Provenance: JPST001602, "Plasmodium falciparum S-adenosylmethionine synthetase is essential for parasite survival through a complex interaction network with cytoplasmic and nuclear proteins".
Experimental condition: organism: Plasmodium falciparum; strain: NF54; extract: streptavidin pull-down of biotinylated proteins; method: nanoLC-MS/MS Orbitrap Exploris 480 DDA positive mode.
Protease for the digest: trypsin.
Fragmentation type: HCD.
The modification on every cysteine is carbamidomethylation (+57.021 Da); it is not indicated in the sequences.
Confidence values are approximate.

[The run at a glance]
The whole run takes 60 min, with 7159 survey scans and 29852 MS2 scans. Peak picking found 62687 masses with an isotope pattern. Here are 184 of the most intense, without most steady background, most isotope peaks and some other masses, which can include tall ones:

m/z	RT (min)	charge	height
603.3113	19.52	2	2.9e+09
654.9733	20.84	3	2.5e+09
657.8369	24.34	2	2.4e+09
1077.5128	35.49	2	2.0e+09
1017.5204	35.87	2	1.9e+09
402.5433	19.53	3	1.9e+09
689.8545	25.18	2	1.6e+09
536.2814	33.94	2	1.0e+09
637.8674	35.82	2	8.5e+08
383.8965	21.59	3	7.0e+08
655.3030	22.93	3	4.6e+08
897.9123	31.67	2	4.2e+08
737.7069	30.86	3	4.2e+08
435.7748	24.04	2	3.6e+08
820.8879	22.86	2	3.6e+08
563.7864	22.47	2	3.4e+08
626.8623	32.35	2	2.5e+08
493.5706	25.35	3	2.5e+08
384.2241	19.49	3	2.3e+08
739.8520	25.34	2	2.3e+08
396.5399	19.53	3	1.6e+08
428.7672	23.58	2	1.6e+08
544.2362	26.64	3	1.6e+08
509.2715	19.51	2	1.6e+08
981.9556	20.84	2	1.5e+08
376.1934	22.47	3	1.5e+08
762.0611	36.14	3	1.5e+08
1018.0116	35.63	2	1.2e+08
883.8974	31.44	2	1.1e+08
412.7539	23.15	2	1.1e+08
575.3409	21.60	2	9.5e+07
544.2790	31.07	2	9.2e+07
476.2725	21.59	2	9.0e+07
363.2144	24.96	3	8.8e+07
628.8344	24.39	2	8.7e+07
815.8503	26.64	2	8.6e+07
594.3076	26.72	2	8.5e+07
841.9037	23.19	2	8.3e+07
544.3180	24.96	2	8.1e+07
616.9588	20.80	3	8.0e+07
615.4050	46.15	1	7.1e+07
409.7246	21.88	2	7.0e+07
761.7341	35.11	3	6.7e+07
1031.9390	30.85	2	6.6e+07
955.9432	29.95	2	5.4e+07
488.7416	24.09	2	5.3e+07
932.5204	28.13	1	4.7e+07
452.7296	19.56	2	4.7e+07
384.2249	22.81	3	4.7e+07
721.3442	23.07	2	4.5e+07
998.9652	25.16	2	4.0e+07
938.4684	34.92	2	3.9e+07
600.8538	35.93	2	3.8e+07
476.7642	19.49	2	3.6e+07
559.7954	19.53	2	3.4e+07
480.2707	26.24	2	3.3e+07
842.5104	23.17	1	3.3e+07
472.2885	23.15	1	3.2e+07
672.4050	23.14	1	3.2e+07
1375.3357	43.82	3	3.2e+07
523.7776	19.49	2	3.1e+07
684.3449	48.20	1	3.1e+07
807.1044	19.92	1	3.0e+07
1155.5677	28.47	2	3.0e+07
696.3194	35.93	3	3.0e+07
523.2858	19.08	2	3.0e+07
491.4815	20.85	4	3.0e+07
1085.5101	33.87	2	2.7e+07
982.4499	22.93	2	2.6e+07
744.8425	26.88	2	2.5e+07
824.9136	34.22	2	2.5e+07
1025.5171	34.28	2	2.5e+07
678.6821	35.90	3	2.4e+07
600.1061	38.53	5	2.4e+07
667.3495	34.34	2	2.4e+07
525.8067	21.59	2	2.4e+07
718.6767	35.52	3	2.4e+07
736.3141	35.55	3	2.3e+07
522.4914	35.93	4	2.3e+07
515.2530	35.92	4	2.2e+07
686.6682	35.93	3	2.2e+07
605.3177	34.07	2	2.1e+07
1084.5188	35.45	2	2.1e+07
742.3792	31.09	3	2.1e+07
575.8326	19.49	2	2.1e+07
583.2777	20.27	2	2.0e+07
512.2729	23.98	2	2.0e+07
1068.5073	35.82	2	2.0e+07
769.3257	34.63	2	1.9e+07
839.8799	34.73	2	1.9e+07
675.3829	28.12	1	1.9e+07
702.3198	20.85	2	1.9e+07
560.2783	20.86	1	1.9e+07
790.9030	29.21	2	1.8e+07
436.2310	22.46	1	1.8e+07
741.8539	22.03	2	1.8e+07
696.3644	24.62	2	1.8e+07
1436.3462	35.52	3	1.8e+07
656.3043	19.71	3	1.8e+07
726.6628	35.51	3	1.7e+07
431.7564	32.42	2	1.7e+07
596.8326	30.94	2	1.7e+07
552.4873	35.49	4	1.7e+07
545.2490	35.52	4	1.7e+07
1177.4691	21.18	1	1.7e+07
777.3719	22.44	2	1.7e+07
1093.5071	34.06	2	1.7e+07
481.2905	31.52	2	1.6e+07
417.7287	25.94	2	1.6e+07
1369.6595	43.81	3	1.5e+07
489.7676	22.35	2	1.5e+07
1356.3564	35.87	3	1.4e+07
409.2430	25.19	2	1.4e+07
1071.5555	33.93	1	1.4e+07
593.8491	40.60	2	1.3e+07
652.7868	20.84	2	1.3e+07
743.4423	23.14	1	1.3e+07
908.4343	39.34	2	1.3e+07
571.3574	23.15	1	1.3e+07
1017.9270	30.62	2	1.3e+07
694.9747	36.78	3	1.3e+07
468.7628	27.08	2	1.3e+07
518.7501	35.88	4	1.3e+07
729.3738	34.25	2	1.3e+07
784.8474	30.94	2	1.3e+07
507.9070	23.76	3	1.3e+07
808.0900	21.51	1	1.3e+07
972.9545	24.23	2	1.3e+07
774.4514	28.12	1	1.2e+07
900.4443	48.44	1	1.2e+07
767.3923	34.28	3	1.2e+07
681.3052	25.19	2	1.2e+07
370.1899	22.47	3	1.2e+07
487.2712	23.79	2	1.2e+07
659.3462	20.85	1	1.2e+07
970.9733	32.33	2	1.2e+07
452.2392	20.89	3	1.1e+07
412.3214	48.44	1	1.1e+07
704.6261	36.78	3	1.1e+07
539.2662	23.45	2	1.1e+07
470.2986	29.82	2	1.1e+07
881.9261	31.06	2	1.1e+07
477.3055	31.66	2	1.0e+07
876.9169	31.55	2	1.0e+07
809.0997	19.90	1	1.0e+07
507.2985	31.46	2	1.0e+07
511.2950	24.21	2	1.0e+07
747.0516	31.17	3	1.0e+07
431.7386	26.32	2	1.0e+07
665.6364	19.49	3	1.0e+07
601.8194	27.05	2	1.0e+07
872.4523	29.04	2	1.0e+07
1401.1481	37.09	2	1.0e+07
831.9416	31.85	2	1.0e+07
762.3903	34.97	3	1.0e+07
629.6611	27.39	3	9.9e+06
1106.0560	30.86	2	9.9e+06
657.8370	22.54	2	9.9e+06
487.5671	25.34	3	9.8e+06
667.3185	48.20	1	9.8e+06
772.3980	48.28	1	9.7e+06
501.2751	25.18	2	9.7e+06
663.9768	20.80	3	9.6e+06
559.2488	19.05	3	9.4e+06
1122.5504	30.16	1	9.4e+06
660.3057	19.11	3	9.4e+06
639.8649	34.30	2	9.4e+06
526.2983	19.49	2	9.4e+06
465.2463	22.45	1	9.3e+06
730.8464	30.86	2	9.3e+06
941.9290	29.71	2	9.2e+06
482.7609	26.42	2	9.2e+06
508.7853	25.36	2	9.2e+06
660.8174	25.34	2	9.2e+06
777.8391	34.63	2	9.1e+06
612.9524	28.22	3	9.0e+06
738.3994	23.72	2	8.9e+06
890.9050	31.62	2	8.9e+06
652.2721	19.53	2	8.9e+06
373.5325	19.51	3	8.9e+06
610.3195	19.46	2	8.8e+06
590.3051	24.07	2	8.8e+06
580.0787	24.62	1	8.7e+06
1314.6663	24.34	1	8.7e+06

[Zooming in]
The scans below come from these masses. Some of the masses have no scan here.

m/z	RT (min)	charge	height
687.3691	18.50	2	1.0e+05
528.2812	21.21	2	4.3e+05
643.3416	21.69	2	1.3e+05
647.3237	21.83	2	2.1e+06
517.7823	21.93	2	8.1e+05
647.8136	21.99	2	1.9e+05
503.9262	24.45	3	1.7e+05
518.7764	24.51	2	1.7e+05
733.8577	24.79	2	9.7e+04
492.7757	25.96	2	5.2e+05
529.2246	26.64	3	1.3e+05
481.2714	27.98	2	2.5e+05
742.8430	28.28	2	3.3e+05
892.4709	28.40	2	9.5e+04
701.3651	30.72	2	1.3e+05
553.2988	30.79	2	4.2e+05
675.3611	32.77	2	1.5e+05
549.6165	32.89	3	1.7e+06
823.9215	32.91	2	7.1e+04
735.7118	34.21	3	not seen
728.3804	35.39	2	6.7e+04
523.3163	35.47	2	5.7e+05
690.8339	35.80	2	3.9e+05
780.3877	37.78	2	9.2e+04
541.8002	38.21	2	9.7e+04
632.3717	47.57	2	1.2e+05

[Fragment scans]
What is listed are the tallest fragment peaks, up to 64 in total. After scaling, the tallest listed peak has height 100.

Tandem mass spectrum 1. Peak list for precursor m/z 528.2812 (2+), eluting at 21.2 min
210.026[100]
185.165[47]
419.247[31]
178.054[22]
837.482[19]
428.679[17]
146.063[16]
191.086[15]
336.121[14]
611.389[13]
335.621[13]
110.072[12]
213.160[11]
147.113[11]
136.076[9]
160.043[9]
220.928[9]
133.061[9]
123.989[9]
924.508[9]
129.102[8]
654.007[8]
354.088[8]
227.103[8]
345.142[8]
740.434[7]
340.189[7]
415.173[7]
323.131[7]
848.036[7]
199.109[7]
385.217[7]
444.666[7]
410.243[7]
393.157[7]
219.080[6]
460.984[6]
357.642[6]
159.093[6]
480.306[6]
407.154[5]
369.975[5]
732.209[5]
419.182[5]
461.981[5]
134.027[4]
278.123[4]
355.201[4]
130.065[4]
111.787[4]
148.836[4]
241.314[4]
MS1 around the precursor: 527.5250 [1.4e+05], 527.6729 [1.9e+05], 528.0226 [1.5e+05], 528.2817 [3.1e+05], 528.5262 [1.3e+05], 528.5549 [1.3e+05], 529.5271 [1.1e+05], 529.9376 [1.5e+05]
Peptide call: MSPELLTHK
Estimated confidence: confident
Fragment annotation:
- 110.072: imm(H)
- 129.102: y1-H2O
- 147.113: y1
- 191.086: a2
- 219.080: b2
- 340.189: int(PEL)
- 385.217: y3
- 410.243: y7-H2O^2+
- 419.247: y7^2+
- 611.389: y5
- 740.434: y6
- 837.482: y7
- 924.508: y8

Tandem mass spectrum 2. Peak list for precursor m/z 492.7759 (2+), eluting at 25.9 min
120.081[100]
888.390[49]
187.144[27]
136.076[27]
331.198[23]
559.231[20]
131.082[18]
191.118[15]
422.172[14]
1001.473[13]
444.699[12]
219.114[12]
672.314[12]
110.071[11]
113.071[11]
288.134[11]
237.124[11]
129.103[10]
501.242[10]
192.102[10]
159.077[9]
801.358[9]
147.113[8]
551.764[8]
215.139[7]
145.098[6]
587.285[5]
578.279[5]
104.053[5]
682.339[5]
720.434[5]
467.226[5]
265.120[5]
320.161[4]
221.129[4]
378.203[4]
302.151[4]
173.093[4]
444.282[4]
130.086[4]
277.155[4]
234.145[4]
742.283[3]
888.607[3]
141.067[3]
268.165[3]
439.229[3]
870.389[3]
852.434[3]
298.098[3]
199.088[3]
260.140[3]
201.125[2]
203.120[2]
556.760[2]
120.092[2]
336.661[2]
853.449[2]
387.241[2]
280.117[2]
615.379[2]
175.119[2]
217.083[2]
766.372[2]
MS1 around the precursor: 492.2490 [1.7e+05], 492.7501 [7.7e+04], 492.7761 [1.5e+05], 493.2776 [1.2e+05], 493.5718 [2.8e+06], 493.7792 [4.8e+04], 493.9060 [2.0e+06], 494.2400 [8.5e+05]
Peptide call: YTYLIPSK
Estimated confidence: tentative
Competing matches: YTYIIPSK [tentative]
Fragment annotation for the first candidate:
- 129.103: y1-H2O
- 130.086: y1-NH3
- 136.076: imm(Y)
- 147.113: y1
- 234.145: y2
- 237.124: a2
- 265.120: b2
- 331.198: y3
- 444.282: y4
- 720.434: y6
Further peaks fit a co-eluting peptide: GTFATLSELHCDK [z=3] - b2 159.077, y3 422.172, y4 559.231, y5 672.314, y6 801.358, y7 888.390, y8 1001.473

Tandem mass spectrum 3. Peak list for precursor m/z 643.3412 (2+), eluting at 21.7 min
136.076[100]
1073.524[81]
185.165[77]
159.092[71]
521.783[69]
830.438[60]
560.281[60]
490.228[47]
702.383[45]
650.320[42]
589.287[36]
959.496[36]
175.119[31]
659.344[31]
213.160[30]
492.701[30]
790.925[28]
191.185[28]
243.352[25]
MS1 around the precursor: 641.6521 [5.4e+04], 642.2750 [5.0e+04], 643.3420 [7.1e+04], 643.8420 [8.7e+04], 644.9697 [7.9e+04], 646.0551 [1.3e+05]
Peptide call: LVNEQIVGEER
Estimated confidence: confident
Fragment annotation:
- 175.119: y1
- 185.165: a2
- 213.160: b2
- 490.228: y4
- 589.287: y5
- 702.383: y6
- 830.438: y7
- 959.496: y8
- 1073.524: y9

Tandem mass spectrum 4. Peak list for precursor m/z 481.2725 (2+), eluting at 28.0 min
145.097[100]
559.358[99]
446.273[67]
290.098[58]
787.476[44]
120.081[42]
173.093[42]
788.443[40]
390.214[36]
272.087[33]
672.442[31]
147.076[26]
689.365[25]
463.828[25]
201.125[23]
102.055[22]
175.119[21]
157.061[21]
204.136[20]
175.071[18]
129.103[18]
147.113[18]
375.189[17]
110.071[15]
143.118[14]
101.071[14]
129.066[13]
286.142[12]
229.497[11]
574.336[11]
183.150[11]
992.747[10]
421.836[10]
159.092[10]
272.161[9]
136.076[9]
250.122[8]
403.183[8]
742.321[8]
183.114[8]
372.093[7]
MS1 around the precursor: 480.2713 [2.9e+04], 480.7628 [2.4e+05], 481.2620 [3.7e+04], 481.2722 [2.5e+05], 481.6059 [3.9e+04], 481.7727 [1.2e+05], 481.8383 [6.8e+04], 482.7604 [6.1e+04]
Peptide call: SSDIISALR
Estimated confidence: confident
Fragment annotation:
- 147.076: a2
- 157.061: b2-H2O
- 175.071: b2
- 175.119: y1
- 183.114: int(IS-H2O)
- 201.125: int(IS)
- 272.087: b3-H2O
- 272.161: int(ISA)
- 290.098: b3
- 375.189: a4
- 403.183: b4
- 446.273: y4
- 559.358: y5
- 672.442: y6
- 787.476: y7

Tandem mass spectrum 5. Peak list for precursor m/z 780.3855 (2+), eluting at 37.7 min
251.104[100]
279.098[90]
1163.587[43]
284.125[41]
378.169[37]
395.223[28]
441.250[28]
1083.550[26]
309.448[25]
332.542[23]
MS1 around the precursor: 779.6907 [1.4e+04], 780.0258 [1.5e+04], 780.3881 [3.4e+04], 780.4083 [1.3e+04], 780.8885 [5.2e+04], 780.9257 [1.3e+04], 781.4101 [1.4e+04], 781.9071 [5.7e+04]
Peptide call: DYVVEDGDIIFFK
Estimated confidence: fairly confident
Fragment annotation:
- 251.104: a2
- 279.098: b2
- 378.169: b3
- 441.250: y3
- 1083.550: y9

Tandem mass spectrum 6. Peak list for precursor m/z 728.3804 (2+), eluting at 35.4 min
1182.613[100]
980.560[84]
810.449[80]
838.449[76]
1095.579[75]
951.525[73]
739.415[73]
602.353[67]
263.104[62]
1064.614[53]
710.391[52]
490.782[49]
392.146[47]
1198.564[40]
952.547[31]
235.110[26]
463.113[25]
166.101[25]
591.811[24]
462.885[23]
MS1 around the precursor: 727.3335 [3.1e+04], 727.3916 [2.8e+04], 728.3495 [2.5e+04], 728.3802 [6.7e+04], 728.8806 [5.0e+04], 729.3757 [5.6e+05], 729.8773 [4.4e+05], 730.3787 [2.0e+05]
Peptide call: FDELLQTLGTYR
Estimated confidence: fairly confident
Fragment annotation:
- 235.110: a2
- 263.104: b2
- 392.146: b3
- 710.391: y6
- 838.449: y7
- 951.525: y8
- 1064.614: y9

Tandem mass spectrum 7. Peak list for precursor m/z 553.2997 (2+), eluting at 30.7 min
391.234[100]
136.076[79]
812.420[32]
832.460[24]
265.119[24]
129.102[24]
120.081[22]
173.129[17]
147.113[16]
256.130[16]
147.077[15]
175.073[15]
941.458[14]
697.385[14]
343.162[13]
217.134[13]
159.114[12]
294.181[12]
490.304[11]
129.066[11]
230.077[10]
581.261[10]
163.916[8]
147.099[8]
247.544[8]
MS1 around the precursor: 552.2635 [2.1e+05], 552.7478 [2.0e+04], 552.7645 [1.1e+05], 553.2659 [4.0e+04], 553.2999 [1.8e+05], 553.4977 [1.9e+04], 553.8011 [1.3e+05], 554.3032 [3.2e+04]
Peptide call: SSVDNLVPFK
Estimated confidence: confident
Fragment annotation:
- 120.081: imm(F)
- 129.102: y1-H2O
- 147.077: a2
- 147.113: y1
- 175.073: b2
- 230.077: int(DN)
- 256.130: b3-H2O
- 294.181: y2
- 343.162: int(DNL)
- 391.234: y3
- 490.304: y4
- 812.420: b8
- 832.460: y7
- 941.458: b9-H2O

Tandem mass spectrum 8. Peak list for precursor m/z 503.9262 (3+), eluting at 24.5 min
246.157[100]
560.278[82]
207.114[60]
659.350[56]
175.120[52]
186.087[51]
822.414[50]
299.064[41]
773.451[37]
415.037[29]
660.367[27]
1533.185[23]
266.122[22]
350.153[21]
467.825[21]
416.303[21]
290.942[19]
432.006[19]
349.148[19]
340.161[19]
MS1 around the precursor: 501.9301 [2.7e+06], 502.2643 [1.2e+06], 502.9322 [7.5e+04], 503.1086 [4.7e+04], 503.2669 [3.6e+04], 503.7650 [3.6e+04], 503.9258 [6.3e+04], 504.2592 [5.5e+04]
Peptide call: not identified

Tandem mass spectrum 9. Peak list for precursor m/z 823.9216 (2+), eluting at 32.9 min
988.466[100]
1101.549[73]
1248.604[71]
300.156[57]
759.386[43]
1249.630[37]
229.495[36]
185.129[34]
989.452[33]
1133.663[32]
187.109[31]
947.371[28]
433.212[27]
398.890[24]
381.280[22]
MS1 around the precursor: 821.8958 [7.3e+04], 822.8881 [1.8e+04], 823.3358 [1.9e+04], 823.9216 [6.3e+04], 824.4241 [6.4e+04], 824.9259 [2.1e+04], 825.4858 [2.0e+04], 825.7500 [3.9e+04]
Peptide call: LADVFINDAFGTAHR
Estimated confidence: fairly confident
Fragment annotation:
- 185.129: b2
- 300.156: b3
- 433.212: int(ADVF)
- 759.386: y7
- 988.466: y9
- 1101.549: y10
- 1248.604: y11

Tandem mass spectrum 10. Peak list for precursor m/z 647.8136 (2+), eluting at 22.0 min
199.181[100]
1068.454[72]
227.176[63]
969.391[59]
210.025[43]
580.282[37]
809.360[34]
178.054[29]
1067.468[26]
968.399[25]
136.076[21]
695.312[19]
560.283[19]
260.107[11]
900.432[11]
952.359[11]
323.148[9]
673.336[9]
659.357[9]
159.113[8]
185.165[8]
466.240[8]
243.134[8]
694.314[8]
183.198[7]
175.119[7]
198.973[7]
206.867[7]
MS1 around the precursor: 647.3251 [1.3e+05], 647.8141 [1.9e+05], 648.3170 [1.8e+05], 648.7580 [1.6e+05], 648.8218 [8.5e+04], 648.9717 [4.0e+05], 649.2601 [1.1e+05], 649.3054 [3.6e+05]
Peptide call: IIVCNN[Deamidated]NFSGR
Estimated confidence: fairly confident
Competing matches: IIVCNNN[Deamidated]FSGR [doubtful]
Fragment annotation for the first candidate:
- 175.119: y1
- 199.181: a2
- 227.176: b2
- 260.107: int(VC)
- 466.240: y4
- 580.282: y5
- 695.312: y6
- 809.360: y7
- 952.359: y8-NH3
- 969.391: y8
- 1068.454: y9

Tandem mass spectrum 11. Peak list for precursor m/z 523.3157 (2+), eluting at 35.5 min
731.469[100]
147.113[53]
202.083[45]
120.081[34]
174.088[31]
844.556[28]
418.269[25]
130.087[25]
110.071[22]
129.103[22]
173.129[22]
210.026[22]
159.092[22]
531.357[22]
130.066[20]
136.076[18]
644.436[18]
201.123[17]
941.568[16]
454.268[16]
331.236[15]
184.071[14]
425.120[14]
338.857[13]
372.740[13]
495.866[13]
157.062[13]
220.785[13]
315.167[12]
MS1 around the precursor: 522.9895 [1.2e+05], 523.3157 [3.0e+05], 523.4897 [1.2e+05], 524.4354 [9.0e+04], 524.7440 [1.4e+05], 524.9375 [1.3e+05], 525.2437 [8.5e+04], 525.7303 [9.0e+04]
Peptide call: NSLSLLSALK
Estimated confidence: confident
Fragment annotation:
- 129.103: y1-H2O
- 130.087: y1-NH3
- 147.113: y1
- 173.129: int(SL-CO)
- 174.088: a2
- 184.071: b2-H2O
- 201.123: int(SL)
- 202.083: b2
- 315.167: b3
- 331.236: y3
- 418.269: y4
- 531.357: y5
- 644.436: y6
- 731.469: y7
- 844.556: y8

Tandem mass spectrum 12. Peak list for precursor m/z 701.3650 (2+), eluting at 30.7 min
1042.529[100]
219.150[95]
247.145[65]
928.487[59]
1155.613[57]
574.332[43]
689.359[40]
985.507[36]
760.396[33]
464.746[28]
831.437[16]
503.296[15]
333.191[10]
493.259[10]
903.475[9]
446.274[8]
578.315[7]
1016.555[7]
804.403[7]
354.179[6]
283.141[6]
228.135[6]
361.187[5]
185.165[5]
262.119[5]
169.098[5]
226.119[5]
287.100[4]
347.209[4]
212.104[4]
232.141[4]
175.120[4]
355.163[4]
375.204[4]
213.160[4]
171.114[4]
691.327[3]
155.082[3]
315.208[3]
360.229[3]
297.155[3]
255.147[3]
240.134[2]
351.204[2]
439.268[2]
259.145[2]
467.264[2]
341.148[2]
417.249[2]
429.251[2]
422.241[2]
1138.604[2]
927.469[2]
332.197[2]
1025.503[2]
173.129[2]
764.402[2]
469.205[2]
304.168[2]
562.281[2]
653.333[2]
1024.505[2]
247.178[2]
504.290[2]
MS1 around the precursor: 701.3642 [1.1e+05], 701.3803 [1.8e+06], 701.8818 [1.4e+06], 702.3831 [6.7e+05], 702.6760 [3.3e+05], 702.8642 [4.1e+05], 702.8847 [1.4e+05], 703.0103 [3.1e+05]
Peptide call: GNDVLVIECNLR
Estimated confidence: fairly confident
Fragment annotation:
- 175.120: y1
- 287.100: b3
- 562.281: y4
- 691.327: y5
- 804.403: y6
- 903.475: y7
- 1016.555: y8

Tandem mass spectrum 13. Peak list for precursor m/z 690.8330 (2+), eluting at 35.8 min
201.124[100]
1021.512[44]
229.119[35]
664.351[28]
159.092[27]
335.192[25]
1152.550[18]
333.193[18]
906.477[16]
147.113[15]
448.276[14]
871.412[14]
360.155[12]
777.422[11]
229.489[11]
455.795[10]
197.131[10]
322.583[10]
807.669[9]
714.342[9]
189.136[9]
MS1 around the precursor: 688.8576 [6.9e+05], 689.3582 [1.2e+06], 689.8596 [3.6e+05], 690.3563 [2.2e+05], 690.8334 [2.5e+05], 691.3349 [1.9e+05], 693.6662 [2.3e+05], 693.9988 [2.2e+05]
Peptide call: DLMDEISEISTK
Estimated confidence: confident
Fragment annotation:
- 147.113: y1
- 201.124: a2
- 229.119: b2
- 335.192: y3
- 360.155: b3
- 448.276: y4
- 664.351: y6
- 777.422: y7
- 906.477: y8
- 1021.512: y9
- 1152.550: y10

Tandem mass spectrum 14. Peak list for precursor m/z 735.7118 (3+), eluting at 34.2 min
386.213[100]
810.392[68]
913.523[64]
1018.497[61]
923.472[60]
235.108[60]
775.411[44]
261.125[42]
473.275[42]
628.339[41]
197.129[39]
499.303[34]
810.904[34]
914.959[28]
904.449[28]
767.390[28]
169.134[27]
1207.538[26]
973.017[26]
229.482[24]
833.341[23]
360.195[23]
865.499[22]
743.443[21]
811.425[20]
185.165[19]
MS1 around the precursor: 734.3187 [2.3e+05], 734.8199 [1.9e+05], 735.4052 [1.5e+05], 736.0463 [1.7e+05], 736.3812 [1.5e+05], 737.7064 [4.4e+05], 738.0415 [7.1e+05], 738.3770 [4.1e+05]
Peptide call: YPVLLSN[Deamidated]GDKVNEFEIPGGR
Estimated confidence: fairly confident
Fragment annotation:
- 169.134: int(PV-CO)
- 197.129: int(PV)
- 261.125: b2
- 360.195: b3
- 386.213: y4
- 473.275: b4
- 499.303: y5
- 628.339: y6
- 775.411: y7
- 810.392: y15^2+
- 904.449: y8
- 914.959: y17-NH3^2+
- 923.472: y17^2+
- 973.017: y18^2+
- 1018.497: y9

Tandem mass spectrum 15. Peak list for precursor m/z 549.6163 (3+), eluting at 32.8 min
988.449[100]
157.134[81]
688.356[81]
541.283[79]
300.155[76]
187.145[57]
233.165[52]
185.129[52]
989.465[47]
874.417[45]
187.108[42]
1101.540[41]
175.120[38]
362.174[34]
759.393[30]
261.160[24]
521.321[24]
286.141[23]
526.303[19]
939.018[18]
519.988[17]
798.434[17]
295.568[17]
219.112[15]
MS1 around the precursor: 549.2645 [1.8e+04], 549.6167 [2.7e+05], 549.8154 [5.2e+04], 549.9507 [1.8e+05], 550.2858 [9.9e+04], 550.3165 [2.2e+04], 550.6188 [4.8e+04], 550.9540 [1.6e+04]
The same neutral mass as scan 9, at another charge and at about the same time. The peaks in common include that scan's b2, b3, y7, y9 and y10.
Peptide call: LADVFINDAFGTAHR
Estimated confidence: confident
Fragment annotation:
- 157.134: a2
- 175.120: y1
- 185.129: b2
- 219.112: int(AF)
- 233.165: int(FI-CO)
- 261.160: int(FI)
- 286.141: int(ADV)
- 300.155: b3
- 362.174: int(DVF)
- 541.283: y5
- 688.356: y6
- 759.393: y7
- 874.417: y8
- 988.449: y9
- 1101.540: y10

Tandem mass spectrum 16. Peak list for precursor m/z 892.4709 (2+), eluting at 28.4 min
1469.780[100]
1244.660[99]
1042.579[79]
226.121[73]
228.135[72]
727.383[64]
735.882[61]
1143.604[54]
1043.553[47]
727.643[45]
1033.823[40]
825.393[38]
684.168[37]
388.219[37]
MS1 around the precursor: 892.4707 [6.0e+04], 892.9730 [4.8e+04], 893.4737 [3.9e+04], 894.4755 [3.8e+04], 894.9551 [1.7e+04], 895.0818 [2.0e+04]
Peptide call: NLSPQTTGNNENLLLR
Estimated confidence: fairly confident
Fragment annotation:
- 226.121: int(PQ)
- 228.135: b2
- 1042.579: y9
- 1143.604: y10
- 1244.660: y11
- 1469.780: y13

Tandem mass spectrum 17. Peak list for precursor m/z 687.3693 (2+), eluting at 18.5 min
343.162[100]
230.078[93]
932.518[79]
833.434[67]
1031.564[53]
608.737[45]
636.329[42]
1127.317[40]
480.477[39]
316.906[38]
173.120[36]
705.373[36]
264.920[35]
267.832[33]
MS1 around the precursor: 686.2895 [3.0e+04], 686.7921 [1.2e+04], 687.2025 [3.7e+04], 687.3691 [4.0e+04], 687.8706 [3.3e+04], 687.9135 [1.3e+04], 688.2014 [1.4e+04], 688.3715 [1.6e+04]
Peptide call: NDIVVKDEVTNK
Estimated confidence: fairly confident
Fragment annotation:
- 230.078: b2
- 343.162: b3
- 833.434: y7
- 932.518: y8
- 1031.564: y9

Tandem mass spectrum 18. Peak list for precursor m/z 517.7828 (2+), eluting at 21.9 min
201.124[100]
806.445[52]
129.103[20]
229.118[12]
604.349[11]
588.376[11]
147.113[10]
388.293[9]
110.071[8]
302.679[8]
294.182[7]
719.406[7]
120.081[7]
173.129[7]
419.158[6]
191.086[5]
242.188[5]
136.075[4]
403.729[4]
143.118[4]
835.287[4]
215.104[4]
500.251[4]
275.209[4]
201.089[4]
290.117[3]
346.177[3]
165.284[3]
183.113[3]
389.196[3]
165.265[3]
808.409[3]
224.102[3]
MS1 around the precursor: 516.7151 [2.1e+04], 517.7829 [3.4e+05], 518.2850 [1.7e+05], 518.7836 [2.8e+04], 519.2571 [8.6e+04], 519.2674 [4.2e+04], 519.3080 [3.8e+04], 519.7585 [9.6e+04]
Peptide call: DISMAELKK
Estimated confidence: confident
Fragment annotation:
- 129.103: y1-H2O
- 147.113: y1
- 201.089: int(AE)
- 201.124: a2
- 229.118: b2
- 242.188: int(LK)
- 275.209: y2
- 290.117: int(SMA)
- 388.293: y3
- 403.729: y7^2+
- 419.158: int(SMAE)
- 588.376: y5
- 719.406: y6
- 806.445: y7

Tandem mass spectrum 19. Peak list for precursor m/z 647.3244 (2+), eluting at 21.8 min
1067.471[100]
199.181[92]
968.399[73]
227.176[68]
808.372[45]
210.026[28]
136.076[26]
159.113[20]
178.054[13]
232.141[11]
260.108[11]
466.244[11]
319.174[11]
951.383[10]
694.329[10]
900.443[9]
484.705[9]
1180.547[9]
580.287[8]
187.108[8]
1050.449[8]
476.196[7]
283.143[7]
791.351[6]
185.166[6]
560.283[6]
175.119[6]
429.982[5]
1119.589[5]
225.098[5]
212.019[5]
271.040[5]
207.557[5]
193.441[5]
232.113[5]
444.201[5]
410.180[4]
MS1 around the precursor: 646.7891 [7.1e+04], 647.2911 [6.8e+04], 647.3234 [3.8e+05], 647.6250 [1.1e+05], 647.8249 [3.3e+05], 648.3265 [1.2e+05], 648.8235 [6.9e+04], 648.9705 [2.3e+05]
Compared with scan 10, this peptide measures about 0.98 Da lighter. Shared peaks include scan 10's b2, y1, y4 and y5. Moved by the same mass: that scan's y6 to 694.329, y7 to 808.372, y8 to 968.399, y9 to 1067.471.
Peptide call: IIVCNNNFSGR
Estimated confidence: confident
Fragment annotation:
- 175.119: y1
- 199.181: a2
- 227.176: b2
- 232.113: int(VC-CO)
- 232.141: y2
- 260.108: int(VC)
- 319.174: y3
- 466.244: y4
- 476.196: y8-NH3^2+
- 484.705: y8^2+
- 580.287: y5
- 694.329: y6
- 791.351: y7-NH3
- 808.372: y7
- 951.383: y8-NH3
- 968.399: y8
- 1050.449: y9-NH3
- 1067.471: y9
- 1180.547: y10

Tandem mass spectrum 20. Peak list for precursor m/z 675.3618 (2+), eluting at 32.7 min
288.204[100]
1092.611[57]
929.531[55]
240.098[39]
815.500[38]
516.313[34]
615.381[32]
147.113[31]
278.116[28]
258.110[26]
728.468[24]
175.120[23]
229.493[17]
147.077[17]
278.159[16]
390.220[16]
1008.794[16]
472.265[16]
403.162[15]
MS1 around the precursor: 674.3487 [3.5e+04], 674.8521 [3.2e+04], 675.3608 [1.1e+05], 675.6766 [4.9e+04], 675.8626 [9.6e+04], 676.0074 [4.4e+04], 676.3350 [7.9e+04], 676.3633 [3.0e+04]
Peptide call: EQYNSLVLDLR
Estimated confidence: confident
Fragment annotation:
- 175.120: y1
- 240.098: b2-H2O
- 258.110: b2
- 278.116: int(YN)
- 288.204: y2
- 403.162: b3-H2O
- 516.313: y4
- 615.381: y5
- 728.468: y6
- 815.500: y7
- 929.531: y8
- 1092.611: y9

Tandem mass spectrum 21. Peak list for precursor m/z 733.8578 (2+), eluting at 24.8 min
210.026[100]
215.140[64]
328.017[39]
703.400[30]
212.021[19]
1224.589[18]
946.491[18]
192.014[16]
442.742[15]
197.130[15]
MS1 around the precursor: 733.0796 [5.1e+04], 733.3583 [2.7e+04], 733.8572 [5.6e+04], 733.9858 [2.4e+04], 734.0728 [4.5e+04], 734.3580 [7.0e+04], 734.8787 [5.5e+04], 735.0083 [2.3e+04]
Peptide call: EIYDNEGISGIEK
Estimated confidence: fairly confident
Fragment annotation:
- 215.140: a2
- 703.400: y7
- 946.491: y9
- 1224.589: y11

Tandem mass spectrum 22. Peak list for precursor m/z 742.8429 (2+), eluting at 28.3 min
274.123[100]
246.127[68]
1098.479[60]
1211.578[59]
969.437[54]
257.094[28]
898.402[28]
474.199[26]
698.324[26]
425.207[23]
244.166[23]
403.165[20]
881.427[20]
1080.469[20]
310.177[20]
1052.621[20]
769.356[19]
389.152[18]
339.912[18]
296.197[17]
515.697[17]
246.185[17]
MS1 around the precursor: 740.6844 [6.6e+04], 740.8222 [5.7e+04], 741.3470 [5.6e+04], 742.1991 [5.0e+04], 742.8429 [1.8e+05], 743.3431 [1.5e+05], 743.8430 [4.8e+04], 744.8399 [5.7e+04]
Peptide call: ICLEAEACIDYK
Estimated confidence: confident
Fragment annotation:
- 246.127: a2
- 274.123: b2
- 310.177: y2
- 389.152: int(CID)
- 403.165: int(CLE)
- 425.207: y3
- 698.324: y5
- 769.356: y6
- 898.402: y7
- 969.437: y8
- 1080.469: y9-H2O
- 1098.479: y9
- 1211.578: y10

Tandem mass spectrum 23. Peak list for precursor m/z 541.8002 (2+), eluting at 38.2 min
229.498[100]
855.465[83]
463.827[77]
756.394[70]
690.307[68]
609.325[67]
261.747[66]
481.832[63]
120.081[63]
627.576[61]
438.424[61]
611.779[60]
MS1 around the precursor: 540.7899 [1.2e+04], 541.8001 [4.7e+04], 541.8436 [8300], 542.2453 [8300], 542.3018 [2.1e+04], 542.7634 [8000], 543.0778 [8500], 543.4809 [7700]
Peptide call: INVFDSFLK
Estimated confidence: fairly confident
Fragment annotation:
- 120.081: imm(F)
- 609.325: y5
- 756.394: y6
- 855.465: y7

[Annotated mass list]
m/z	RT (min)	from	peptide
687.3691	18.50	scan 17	NDIVVKDEVTNK
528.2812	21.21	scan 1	MSPELLTHK
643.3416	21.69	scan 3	LVNEQIVGEER
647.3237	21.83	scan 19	IIVCNNNFSGR
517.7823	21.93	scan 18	DISMAELKK
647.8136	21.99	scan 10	IIVCNN[Deamidated]NFSGR (site uncertain)
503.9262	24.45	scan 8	unknown
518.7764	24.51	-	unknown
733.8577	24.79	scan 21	EIYDNEGISGIEK
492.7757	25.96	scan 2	YTYLIPSK (I or L uncertain)
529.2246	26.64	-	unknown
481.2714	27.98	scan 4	SSDIISALR
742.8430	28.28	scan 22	ICLEAEACIDYK
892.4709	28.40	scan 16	NLSPQTTGNNENLLLR
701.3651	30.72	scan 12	GNDVLVIECNLR
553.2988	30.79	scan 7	SSVDNLVPFK
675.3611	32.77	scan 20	EQYNSLVLDLR
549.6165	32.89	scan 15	LADVFINDAFGTAHR
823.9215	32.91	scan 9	LADVFINDAFGTAHR
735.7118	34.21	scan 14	YPVLLSN[Deamidated]GDKVNEFEIPGGR
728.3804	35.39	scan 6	FDELLQTLGTYR
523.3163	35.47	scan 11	NSLSLLSALK
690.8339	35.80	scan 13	DLMDEISEISTK
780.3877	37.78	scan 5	DYVVEDGDIIFFK
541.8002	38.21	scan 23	INVFDSFLK
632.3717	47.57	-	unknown